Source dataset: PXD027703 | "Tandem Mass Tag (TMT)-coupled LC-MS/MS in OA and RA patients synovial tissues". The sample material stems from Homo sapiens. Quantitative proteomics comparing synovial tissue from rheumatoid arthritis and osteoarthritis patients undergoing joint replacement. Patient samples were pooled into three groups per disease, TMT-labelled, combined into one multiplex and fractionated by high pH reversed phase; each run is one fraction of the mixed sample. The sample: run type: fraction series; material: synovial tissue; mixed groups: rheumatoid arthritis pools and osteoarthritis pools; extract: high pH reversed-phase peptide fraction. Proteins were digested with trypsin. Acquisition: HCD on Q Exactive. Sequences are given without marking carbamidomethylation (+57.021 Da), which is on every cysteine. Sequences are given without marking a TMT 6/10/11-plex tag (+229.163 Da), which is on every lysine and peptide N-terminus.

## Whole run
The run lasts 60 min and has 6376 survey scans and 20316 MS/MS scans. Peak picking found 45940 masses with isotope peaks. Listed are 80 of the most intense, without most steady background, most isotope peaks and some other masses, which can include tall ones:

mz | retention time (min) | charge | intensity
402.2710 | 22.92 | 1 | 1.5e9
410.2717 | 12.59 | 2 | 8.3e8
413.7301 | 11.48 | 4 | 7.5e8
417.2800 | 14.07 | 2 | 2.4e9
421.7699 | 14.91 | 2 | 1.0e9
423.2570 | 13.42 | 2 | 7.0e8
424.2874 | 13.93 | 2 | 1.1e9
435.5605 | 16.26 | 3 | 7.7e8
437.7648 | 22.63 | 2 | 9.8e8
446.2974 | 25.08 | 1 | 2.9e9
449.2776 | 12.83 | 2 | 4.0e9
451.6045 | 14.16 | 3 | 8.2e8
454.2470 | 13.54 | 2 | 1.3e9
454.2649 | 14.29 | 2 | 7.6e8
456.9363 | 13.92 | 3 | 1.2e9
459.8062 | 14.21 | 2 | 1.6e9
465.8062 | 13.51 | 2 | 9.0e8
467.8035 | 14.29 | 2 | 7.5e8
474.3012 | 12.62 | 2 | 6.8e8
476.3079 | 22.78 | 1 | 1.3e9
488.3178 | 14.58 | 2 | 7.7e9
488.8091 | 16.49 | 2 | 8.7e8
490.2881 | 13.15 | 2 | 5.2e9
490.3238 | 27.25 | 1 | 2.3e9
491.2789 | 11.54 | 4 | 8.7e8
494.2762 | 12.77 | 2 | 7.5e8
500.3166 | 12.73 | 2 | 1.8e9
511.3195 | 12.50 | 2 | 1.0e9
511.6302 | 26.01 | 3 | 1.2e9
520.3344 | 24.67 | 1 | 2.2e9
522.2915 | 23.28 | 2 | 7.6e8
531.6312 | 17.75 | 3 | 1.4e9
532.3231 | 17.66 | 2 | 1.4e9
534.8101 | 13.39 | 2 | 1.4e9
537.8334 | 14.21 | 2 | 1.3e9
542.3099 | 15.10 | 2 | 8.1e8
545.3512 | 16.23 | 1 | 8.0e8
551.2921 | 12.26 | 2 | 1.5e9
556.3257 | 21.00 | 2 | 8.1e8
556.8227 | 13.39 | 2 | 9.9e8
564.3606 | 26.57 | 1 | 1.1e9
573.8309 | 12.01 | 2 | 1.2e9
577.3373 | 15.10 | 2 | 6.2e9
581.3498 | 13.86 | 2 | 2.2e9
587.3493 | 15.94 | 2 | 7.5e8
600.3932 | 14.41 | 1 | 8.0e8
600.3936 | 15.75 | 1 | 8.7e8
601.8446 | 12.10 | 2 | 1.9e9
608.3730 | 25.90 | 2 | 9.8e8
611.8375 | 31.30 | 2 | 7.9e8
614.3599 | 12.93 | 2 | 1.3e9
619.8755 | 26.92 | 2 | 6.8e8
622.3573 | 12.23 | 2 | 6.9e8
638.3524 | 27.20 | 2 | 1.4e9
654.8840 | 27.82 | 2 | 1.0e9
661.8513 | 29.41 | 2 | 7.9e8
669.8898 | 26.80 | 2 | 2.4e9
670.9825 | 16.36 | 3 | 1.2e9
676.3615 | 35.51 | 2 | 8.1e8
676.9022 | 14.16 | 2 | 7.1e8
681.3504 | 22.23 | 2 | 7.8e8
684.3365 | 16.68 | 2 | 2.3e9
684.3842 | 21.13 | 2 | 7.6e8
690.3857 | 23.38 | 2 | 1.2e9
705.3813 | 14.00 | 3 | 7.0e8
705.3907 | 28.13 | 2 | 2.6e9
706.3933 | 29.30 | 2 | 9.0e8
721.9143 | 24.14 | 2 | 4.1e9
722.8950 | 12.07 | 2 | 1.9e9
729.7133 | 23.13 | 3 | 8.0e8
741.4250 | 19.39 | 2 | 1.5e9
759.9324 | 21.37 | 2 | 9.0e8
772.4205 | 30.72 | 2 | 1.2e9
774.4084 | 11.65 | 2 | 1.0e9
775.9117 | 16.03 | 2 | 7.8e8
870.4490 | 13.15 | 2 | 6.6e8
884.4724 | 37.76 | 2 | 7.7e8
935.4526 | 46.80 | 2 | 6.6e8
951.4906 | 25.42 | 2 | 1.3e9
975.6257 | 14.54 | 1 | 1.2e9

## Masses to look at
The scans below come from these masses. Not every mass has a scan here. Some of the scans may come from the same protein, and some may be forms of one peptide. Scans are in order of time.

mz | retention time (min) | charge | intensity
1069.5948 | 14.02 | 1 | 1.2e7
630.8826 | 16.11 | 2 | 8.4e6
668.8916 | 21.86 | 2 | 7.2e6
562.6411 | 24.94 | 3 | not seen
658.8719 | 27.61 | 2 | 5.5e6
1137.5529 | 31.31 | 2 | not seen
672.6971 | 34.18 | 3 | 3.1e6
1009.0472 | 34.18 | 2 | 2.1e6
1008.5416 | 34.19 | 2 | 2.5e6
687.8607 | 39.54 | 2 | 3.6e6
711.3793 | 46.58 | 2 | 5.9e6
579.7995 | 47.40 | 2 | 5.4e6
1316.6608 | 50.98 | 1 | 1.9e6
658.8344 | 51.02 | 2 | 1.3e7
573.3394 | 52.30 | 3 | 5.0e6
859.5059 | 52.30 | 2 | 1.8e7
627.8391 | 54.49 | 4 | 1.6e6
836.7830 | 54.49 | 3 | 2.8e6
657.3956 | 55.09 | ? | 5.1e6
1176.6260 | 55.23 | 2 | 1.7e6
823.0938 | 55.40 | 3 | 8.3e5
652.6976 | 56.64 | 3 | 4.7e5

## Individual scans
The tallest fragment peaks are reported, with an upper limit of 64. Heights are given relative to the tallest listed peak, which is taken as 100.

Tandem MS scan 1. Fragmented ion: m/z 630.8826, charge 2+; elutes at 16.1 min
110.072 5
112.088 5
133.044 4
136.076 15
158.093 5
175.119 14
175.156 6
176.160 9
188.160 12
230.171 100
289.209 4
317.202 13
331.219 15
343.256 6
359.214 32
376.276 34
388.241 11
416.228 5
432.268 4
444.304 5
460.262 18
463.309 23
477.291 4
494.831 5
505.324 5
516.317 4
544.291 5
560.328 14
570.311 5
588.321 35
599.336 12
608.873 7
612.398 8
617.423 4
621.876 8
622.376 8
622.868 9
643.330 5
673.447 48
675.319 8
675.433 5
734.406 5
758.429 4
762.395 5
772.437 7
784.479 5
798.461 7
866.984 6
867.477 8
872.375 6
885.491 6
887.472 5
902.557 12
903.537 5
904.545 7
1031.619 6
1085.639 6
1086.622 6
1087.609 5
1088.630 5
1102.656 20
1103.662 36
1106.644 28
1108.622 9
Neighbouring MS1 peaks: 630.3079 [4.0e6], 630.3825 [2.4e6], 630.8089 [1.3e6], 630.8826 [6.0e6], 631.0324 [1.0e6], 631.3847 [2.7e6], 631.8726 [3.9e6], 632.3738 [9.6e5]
Suggested sequence: ETQPISK
Estimated confidence: very high
Source protein: Xaa-Pro aminopeptidase 1 (XPNPEP1, Q9NQW7)
Peaks accounted for:
mz,ion
230.171,intact tag
331.219,a1
359.214,b1
376.276,y1
432.268,a2
460.262,b2
463.309,y2
560.328,a3
570.311,b3-H2O
588.321,b3
621.876,prec-H2O++
622.376,prec-NH3++
673.447,y4
784.479,y5-NH3
798.461,b5
867.477,b6-H2O
885.491,b6
902.557,y6

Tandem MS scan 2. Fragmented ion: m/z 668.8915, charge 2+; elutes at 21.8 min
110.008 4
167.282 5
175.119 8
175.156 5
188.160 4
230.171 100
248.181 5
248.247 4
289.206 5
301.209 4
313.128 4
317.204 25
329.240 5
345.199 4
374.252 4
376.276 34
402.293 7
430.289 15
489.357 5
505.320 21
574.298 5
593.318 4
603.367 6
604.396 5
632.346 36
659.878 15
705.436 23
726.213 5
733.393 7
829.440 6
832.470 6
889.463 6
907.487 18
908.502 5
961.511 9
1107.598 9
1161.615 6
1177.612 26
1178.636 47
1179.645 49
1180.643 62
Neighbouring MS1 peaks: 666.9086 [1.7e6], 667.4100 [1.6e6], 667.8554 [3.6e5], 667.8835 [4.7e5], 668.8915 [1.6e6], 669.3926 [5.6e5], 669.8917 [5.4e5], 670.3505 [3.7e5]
Suggested sequence: SLSDTVEK
Estimated confidence: very high
Source protein: Dynactin subunit 1 (DCTN1, Q14203)
Peaks accounted for:
mz,ion
230.171,intact tag
289.206,a1
317.204,b1
376.276,y1
402.293,a2
430.289,b2
505.320,y2
604.396,y3
632.346,b4
659.878,prec-H2O++
705.436,y4
733.393,b5
832.470,b6
907.487,y6
961.511,b7

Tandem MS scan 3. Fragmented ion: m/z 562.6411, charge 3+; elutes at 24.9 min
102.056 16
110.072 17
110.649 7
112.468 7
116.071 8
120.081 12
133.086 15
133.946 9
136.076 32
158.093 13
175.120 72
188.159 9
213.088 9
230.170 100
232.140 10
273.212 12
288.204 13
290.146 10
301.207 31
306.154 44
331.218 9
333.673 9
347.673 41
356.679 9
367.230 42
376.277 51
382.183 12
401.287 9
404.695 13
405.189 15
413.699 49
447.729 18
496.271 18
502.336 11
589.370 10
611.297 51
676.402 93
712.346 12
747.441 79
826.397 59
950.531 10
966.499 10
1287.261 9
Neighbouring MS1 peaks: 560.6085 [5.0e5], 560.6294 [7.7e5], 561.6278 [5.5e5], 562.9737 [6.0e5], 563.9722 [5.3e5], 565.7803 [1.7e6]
Suggested sequence: HEDTNLASSTLLR
Estimated confidence: high
Source protein: Beta-arrestin-1 (ARRB1, P49407) (or a close relative)
Peaks accounted for:
mz,ion
102.056,immonium E
110.072,immonium H
158.093,y1-NH3
175.120,y1
230.170,intact tag
288.204,y2
306.154,b3++
347.673,b4-H2O++
356.679,b4++
367.230,b1
401.287,y3
404.695,b5-H2O++
405.189,b5-NH3++
413.699,b5++
496.271,b2
502.336,y4
589.370,y5
611.297,b3
676.402,y6
712.346,b4
747.441,y7
826.397,b5

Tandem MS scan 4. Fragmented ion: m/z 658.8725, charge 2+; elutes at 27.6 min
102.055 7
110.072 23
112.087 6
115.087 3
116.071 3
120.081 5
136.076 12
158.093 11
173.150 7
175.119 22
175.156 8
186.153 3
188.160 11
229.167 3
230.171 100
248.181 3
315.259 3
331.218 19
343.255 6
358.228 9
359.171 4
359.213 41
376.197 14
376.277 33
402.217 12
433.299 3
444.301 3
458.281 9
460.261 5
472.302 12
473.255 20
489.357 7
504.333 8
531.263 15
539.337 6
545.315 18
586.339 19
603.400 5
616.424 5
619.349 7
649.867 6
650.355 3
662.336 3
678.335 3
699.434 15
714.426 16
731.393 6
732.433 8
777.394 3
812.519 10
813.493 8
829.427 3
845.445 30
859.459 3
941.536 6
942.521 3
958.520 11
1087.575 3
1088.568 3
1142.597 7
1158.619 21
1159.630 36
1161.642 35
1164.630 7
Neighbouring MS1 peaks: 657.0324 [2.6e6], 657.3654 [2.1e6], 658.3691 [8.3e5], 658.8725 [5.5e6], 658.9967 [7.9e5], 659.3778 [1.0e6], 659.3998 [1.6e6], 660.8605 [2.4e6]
Suggested sequence: ENLLLNSER
Estimated confidence: high
Other possibilities: ENLLESVQR (very low)
Source protein: Carbohydrate sulfotransferase 9 (CHST9, Q7L1S5)
Peaks accounted for (top candidate):
mz,ion
102.055,immonium E
112.087,immonium R-NH3
158.093,y1-NH3
175.119,y1
230.171,intact tag
331.218,a1
359.213,b1
473.255,b2
586.339,b3
649.867,prec-H2O++
650.355,prec-NH3++
699.434,b4
731.393,y6
812.519,b5
958.520,y8

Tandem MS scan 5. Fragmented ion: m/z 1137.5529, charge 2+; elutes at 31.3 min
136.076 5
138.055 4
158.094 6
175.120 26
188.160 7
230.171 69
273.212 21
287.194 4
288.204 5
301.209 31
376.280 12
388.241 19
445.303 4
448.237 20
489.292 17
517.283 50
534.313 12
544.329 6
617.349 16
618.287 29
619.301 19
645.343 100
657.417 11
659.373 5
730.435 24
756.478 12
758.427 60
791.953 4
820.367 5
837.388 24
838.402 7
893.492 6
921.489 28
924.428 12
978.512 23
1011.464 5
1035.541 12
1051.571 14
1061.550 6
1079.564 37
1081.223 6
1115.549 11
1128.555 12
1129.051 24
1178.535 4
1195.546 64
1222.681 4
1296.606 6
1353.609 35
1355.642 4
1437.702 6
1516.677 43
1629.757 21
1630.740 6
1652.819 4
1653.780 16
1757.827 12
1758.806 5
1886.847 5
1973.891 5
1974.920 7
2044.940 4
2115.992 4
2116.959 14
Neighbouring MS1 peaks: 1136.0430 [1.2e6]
Suggested sequence: ASEQIYGTPSSSPYECLR
Estimated confidence: very high
Source protein: Dynactin subunit 1 (DCTN1, Q14203)
Peaks accounted for:
mz,ion
136.076,immonium Y
158.094,y1-NH3
175.120,y1
230.171,intact tag
273.212,a1
288.204,y2
301.209,b1
388.241,b2
448.237,y3
489.292,a3
517.283,b3
617.349,a4
645.343,b4
730.435,a5
758.427,b5
820.367,y6-NH3
837.388,y6
893.492,a6
921.489,b6
924.428,y7
978.512,b7
1011.464,y8
1051.571,a8
1061.550,b8-H2O
1079.564,b8
1128.555,prec-H2O++
1129.051,prec-NH3++
1178.535,y10-NH3
1195.546,y10
1296.606,y11
1353.609,y12
1437.702,b12
1516.677,y13
1629.757,y14
1757.827,y15
1886.847,y16
1973.891,y17

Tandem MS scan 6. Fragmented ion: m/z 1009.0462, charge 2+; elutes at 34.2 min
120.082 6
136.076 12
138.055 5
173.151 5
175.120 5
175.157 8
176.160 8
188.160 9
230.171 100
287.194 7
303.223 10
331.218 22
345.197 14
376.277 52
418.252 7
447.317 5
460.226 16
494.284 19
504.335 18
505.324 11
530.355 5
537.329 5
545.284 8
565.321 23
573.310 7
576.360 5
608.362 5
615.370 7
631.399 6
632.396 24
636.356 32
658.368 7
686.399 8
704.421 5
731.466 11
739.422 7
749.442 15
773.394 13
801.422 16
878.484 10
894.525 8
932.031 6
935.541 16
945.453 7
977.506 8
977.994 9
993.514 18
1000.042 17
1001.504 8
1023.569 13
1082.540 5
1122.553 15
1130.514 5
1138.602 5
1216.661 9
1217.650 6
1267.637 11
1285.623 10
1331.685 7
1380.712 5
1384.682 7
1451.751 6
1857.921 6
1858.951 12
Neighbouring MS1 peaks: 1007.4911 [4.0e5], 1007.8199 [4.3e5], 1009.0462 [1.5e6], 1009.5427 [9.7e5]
Suggested sequence: TYAAIEDEYVQQK via the M+1 peak
Estimated confidence: very high
Source protein: Apolipoprotein L3 (APOL3, O95236)
Peaks accounted for:
mz,ion
136.076,immonium Y
230.171,intact tag
303.223,a1
331.218,b1
376.277,y1
494.284,b2
504.335,y2
537.329,a3
565.321,b3
608.362,a4
615.370,y3-NH3
632.396,y3
636.356,b4
731.466,y4
749.442,b5
878.484,b6
894.525,y5
993.514,b7
1023.569,y6
1122.553,b8
1138.602,y7
1267.637,y8
1285.623,b9
1380.712,y9
1384.682,b10
1451.751,y10

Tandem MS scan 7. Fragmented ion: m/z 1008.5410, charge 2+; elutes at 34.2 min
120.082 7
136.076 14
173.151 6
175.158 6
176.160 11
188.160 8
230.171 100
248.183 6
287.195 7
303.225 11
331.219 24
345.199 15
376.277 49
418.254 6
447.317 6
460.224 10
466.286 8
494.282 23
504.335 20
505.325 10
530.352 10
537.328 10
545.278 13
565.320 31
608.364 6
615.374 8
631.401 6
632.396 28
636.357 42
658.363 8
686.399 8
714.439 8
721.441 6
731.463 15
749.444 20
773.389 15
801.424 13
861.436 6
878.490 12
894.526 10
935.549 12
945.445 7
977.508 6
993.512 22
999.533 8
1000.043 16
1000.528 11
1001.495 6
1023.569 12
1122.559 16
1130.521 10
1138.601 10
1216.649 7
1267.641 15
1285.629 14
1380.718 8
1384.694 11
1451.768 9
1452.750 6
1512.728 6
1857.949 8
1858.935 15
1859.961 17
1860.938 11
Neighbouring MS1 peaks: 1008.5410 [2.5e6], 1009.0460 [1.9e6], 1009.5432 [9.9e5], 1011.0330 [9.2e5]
Suggested sequence: TYAAIEDEYVQQK
Estimated confidence: very high
Source protein: Apolipoprotein L3 (APOL3, O95236)
Peaks accounted for:
mz,ion
136.076,immonium Y
230.171,intact tag
303.225,a1
331.219,b1
376.277,y1
466.286,a2
494.282,b2
504.335,y2
537.328,a3
565.320,b3
608.364,a4
615.374,y3-NH3
632.396,y3
636.357,b4
714.439,y4-NH3
731.463,y4
749.444,b5
878.490,b6
894.526,y5
993.512,b7
999.533,prec-H2O++
1000.043,prec-H2O++ M+1
1023.569,y6
1122.559,b8
1138.601,y7
1267.641,y8
1285.629,b9
1380.718,y9
1384.694,b10
1451.768,y10

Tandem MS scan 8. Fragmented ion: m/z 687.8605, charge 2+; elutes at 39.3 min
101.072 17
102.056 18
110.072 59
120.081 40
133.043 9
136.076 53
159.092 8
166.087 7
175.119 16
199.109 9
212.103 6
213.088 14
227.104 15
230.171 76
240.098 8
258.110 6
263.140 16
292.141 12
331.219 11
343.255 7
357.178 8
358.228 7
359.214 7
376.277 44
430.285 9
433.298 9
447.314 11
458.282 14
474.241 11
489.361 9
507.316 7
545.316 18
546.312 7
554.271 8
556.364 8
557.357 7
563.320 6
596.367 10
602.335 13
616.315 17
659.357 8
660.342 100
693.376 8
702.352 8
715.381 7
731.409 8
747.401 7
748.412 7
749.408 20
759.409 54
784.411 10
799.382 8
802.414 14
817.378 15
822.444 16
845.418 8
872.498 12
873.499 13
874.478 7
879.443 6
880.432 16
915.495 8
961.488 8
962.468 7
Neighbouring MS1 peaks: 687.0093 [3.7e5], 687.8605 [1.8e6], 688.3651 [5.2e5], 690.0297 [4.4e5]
Suggested sequence: EQEVAEERR
Estimated confidence: high
Source protein: Mitotic interactor and substrate of PLK1 (MISP, Q8IVT2)
Peaks accounted for:
mz,ion
101.072,immonium Q
102.056,immonium E
175.119,y1
230.171,intact tag
331.219,y2
357.178,int. QEV
359.214,b1
616.315,b3
660.342,y5
715.381,b4
759.409,y6

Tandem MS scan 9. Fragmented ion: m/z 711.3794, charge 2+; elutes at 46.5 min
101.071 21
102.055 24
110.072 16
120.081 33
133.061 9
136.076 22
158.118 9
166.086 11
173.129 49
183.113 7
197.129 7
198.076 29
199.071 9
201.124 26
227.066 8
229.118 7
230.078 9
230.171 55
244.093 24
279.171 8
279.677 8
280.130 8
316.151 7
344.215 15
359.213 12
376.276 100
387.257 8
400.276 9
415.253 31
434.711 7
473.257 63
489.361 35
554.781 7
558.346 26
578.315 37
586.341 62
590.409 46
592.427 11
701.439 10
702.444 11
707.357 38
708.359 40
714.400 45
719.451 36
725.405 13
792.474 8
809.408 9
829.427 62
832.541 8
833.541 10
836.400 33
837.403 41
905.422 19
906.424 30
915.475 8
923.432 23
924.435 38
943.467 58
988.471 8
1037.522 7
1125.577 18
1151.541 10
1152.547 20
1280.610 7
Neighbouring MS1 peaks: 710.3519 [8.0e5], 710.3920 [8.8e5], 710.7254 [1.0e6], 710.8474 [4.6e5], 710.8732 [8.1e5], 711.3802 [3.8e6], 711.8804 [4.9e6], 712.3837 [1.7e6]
Suggested sequence: ENIQVGM(ox)MVR
Estimated confidence: low
Other possibilities: ENIQVGMM(ox)VR (low)
Source protein: E3 ubiquitin-protein ligase HERC2 (HERC2, O95714)
Peaks accounted for (top candidate):
mz,ion
101.071,immonium Q
102.055,immonium E
230.171,intact tag
359.213,b1
473.257,b2
558.346,a3
586.341,b3
708.359,y6
714.400,b4

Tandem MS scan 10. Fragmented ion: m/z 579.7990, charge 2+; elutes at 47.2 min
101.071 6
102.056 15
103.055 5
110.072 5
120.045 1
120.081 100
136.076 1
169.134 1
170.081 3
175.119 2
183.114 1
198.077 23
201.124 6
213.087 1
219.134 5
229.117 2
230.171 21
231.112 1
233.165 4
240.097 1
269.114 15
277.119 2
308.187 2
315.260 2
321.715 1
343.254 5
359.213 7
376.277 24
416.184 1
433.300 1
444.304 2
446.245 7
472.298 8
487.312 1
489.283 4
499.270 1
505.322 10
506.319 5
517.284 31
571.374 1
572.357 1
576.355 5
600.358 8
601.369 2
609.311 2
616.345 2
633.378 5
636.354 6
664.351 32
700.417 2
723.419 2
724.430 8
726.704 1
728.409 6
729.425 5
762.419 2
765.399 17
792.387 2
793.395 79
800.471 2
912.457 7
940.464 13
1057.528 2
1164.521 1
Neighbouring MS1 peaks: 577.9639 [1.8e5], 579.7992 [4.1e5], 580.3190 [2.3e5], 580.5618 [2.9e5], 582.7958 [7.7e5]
Suggested sequence: ESAFEFLS
Estimated confidence: very high
Source protein: Malate dehydrogenase, cytoplasmic (MDH1, P40925)
Peaks accounted for:
mz,ion
102.056,immonium E
120.081,immonium F
201.124,y2-H2O
219.134,y2
230.171,intact tag
277.119,int. FE
359.213,b1
446.245,b2
489.283,a3
499.270,b3-H2O
517.284,b3
636.354,a4
664.351,b4
765.399,a5
793.395,b5
940.464,b6

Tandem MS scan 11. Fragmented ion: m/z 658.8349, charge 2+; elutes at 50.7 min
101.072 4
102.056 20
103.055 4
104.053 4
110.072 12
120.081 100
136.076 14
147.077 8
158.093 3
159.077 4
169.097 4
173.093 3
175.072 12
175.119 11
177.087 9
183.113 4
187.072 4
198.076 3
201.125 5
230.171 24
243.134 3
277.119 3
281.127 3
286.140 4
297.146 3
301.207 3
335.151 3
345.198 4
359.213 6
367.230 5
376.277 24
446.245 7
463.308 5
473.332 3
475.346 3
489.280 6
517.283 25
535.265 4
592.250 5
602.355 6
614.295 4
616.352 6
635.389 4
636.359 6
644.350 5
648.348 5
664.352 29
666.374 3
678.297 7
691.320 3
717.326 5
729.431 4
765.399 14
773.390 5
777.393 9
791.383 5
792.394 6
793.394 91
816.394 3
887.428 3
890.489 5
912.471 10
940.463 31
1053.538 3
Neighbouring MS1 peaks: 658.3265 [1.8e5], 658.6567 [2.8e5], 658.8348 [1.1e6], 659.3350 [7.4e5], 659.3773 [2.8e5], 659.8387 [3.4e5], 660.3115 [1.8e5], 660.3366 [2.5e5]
Against scan 10, this peptide measures about 158.07 Da heavier. Shared peaks include that scan's b1, b2, b3, b4, b5 and b6.
Suggested sequence: ESAFEFLSSA
Estimated confidence: very high
Source protein: Malate dehydrogenase, cytoplasmic (MDH1, P40925)
Peaks accounted for:
mz,ion
102.056,immonium E
120.081,immonium F
147.077,int. SS-CO
159.077,y2-H2O
175.072,int. SS
177.087,y2
183.113,int. LS-H2O
201.125,int. LS
230.171,intact tag
277.119,int. FE
359.213,b1
446.245,b2
517.283,b3
636.359,a4
664.352,b4
765.399,a5
793.394,b5
912.471,a6
940.463,b6
1053.538,b7

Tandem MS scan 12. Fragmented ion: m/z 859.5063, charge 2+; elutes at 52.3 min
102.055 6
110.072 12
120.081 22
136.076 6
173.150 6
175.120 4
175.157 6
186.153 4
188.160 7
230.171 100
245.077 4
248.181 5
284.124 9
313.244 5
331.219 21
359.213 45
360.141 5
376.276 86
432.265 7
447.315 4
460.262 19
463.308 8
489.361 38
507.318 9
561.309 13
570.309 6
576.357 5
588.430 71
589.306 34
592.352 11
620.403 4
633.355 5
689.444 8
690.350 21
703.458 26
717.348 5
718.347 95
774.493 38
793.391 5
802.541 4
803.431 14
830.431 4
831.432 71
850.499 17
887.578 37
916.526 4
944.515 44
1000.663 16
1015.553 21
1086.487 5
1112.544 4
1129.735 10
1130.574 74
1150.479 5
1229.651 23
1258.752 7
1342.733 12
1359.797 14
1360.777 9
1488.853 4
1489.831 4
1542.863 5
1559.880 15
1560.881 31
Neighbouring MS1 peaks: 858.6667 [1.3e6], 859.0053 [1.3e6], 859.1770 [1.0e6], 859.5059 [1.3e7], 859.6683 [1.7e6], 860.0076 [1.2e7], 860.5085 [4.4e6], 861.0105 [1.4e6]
Suggested sequence: ETEEILADVLK
Estimated confidence: very high
Source protein: Eukaryotic translation initiation factor 6 (EIF6, P56537)
Peaks accounted for:
mz,ion
102.055,immonium E
230.171,intact tag
331.219,a1
359.213,b1
360.141,int. TEE
376.276,y1
432.265,a2
460.262,b2
489.361,y2
561.309,a3
588.430,y3
589.306,b3
690.350,a4
703.458,y4
718.347,b4
774.493,y5
831.432,b5
850.499,prec-H2O++
887.578,y6
916.526,a6
944.515,b6
1000.663,y7
1015.553,b7
1130.574,b8
1229.651,b9
1258.752,y9
1342.733,b10
1359.797,y10

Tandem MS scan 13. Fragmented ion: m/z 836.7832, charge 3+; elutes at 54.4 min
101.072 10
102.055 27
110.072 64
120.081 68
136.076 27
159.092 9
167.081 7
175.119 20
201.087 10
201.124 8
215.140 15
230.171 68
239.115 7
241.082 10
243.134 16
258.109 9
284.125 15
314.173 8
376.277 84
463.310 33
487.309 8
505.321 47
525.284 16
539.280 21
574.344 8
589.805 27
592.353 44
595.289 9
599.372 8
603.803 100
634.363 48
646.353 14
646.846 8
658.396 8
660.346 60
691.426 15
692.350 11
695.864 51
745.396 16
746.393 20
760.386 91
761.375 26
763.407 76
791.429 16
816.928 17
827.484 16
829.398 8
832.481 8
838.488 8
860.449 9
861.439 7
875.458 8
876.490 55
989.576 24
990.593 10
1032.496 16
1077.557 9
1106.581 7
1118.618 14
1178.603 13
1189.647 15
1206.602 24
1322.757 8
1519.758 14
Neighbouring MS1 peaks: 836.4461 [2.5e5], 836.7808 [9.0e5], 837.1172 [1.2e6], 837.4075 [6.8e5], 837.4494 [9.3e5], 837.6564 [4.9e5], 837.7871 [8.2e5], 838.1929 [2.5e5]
Suggested sequence: RFEETGQELAELLEEEK
Estimated confidence: very high
Source protein: ADP-ribosylation factor-like protein 3 (ARL3, P36405)
Peaks accounted for:
mz,ion
101.072,immonium Q
102.055,immonium E
120.081,immonium F
201.087,int. AE
215.140,int. EL-CO
230.171,intact tag
243.134,int. EL
258.109,int. QE
314.173,int. ELA
376.277,y1
487.309,y2-H2O
505.321,y2
539.280,b7++
595.289,b8-NH3++
603.803,b8++
634.363,y3
660.346,b9++
695.864,b10++
745.396,y4-H2O
760.386,b11++
763.407,y4
791.429,b4
816.928,b12++
876.490,y5
989.576,y6
1077.557,b7
1118.618,y7
1178.603,a8
1189.647,y8
1206.602,b8
1519.758,b11

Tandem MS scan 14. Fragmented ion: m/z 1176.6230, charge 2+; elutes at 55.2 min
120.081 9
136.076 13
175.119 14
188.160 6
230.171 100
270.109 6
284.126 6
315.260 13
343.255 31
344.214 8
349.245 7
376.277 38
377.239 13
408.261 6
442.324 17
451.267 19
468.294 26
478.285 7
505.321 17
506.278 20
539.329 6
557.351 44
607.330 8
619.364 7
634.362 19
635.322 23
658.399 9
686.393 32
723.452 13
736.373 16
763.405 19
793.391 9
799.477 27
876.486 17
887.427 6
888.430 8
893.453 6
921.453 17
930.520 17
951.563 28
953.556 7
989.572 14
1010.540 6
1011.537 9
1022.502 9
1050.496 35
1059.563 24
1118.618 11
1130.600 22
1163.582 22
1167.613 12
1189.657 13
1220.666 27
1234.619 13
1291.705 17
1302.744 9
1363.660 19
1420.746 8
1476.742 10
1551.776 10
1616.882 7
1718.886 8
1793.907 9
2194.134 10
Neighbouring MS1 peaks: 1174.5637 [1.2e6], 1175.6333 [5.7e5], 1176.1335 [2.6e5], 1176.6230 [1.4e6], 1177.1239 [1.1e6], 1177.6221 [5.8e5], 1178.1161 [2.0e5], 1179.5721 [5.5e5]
Against scan 13, this peptide measures about 156.10 Da lighter. Shared peaks include scan 13's y1, y2, y3, y4, y5, y6, y7 and y8. Moved by the same mass: scan 13's b4 to 635.322 (b3 here), b7 to 921.453 (b6 here), b8 to 1050.496 (b7 here), b11 to 1363.660 (b10 here).
Suggested sequence: FEETGQELAELLEEEK
Estimated confidence: very high
Source protein: ADP-ribosylation factor-like protein 3 (ARL3, P36405)
Peaks accounted for:
mz,ion
120.081,immonium F
230.171,intact tag
349.245,a1
376.277,y1
377.239,b1
478.285,a2
505.321,y2
506.278,b2
607.330,a3
634.362,y3
635.322,b3
736.373,b4
763.405,y4
793.391,b5
876.486,y5
893.453,a6
921.453,b6
989.572,y6
1022.502,a7
1050.496,b7
1118.618,y7
1163.582,b8
1167.613,prec-H2O++
1189.657,y8
1234.619,b9
1302.744,y9
1363.660,b10
1476.742,b11
1718.886,b13

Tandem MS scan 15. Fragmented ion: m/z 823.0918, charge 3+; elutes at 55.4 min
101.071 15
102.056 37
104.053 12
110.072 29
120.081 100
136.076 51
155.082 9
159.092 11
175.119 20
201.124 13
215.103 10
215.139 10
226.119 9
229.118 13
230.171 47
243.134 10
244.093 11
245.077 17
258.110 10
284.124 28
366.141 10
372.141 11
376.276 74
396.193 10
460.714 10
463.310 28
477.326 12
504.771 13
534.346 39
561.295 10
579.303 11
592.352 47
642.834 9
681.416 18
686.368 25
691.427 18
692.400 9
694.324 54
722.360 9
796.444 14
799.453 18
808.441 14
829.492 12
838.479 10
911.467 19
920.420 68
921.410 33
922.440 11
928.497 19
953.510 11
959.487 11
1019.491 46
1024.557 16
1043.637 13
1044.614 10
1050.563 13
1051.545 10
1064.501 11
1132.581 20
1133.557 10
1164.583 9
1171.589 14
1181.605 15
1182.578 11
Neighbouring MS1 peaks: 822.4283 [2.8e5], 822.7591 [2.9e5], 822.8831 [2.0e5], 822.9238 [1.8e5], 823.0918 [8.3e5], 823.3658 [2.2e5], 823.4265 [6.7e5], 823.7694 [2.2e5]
Suggested sequence: YADDPEVLFYLDDFGTK via the M+1 peak
Estimated confidence: high
Peaks accounted for:
mz,ion
102.056,immonium E
120.081,immonium F
136.076,immonium Y
201.124,int. EV-CO
229.118,int. EV
230.171,intact tag
376.276,y1
477.326,y2
534.346,y3
561.295,b3-H2O
579.303,b3
681.416,y4
694.324,b4
796.444,y5
911.467,y6
920.420,b6
1019.491,b7
1024.557,y7
1132.581,b8

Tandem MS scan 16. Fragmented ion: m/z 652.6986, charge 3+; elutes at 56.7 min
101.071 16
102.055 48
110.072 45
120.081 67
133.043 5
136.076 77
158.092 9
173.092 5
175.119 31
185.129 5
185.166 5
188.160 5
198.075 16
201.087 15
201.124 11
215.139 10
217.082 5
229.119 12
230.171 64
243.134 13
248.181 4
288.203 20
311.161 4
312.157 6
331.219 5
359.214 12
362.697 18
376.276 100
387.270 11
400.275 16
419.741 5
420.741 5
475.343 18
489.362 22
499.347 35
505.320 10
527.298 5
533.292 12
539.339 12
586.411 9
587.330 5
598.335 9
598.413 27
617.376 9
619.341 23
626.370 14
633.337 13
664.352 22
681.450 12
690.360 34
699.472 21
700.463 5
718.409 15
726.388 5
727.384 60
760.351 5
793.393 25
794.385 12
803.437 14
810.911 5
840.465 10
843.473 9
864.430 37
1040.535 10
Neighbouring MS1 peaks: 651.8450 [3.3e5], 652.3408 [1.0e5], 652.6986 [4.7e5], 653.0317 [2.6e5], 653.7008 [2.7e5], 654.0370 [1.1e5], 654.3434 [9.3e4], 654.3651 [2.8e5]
Suggested sequence: EPAAEIEALLGMDLVR
Estimated confidence: very high
Source protein: Secernin-1 (SCRN1, Q12765)
Peaks accounted for:
mz,ion
102.055,immonium E
158.092,y1-NH3
175.119,y1
230.171,intact tag
331.219,a1
359.214,b1
387.270,y3
527.298,b3
533.292,y15+++
598.335,b4
633.337,y5
690.360,y6
727.384,b5
803.437,y7
840.465,b6
1040.535,b8

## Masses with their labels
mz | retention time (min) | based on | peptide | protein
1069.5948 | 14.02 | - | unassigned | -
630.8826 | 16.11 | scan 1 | ETQPISK | XPNPEP1
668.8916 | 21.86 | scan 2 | SLSDTVEK | DCTN1
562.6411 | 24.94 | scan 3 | HEDTNLASSTLLR | ARRB1 (or a close relative)
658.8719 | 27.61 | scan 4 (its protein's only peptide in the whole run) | ENLLLNSER | CHST9 (rests on one peptide)
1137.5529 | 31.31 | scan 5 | ASEQIYGTPSSSPYECLR | DCTN1
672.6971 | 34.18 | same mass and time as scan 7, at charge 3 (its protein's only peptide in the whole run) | TYAAIEDEYVQQK | APOL3 (rests on one peptide)
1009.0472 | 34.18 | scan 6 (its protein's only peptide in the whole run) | TYAAIEDEYVQQK via the M+1 peak | APOL3 (rests on one peptide)
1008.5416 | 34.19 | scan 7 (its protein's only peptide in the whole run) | TYAAIEDEYVQQK | APOL3 (rests on one peptide)
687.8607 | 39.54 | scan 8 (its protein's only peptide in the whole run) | EQEVAEERR | MISP (rests on one peptide)
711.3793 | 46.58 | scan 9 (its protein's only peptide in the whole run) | ENIQVGM(ox)MVR (site uncertain) | HERC2 (rests on one peptide)
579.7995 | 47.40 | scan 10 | ESAFEFLS | MDH1
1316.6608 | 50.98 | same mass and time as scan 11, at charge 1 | ESAFEFLSSA | MDH1
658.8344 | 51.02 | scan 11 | ESAFEFLSSA | MDH1
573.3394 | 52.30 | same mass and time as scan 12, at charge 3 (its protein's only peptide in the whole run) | ETEEILADVLK | EIF6 (rests on one peptide)
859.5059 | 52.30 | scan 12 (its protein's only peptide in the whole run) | ETEEILADVLK | EIF6 (rests on one peptide)
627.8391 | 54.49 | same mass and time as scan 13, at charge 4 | RFEETGQELAELLEEEK | ARL3
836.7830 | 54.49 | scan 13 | RFEETGQELAELLEEEK | ARL3
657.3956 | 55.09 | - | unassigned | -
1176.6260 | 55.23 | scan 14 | FEETGQELAELLEEEK | ARL3
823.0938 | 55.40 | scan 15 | YADDPEVLFYLDDFGTK via the M+1 peak | -
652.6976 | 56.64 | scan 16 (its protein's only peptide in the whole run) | EPAAEIEALLGMDLVR | SCRN1 (rests on one peptide)

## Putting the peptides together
- Scans 2 and 5: 2 peptides of Dynactin subunit 1 (DCTN1, Q14203). These scans cover residues 873-890 and 1194-1201 of its 1278 residues.
- Scans 10 and 11: 2 peptides of Malate dehydrogenase, cytoplasmic (MDH1, P40925). These scans cover residues 325-334 of its 334 residues.
- Scans 13 and 14: 2 peptides of ADP-ribosylation factor-like protein 3 (ARL3, P36405). These scans cover residues 99-115 of its 182 residues.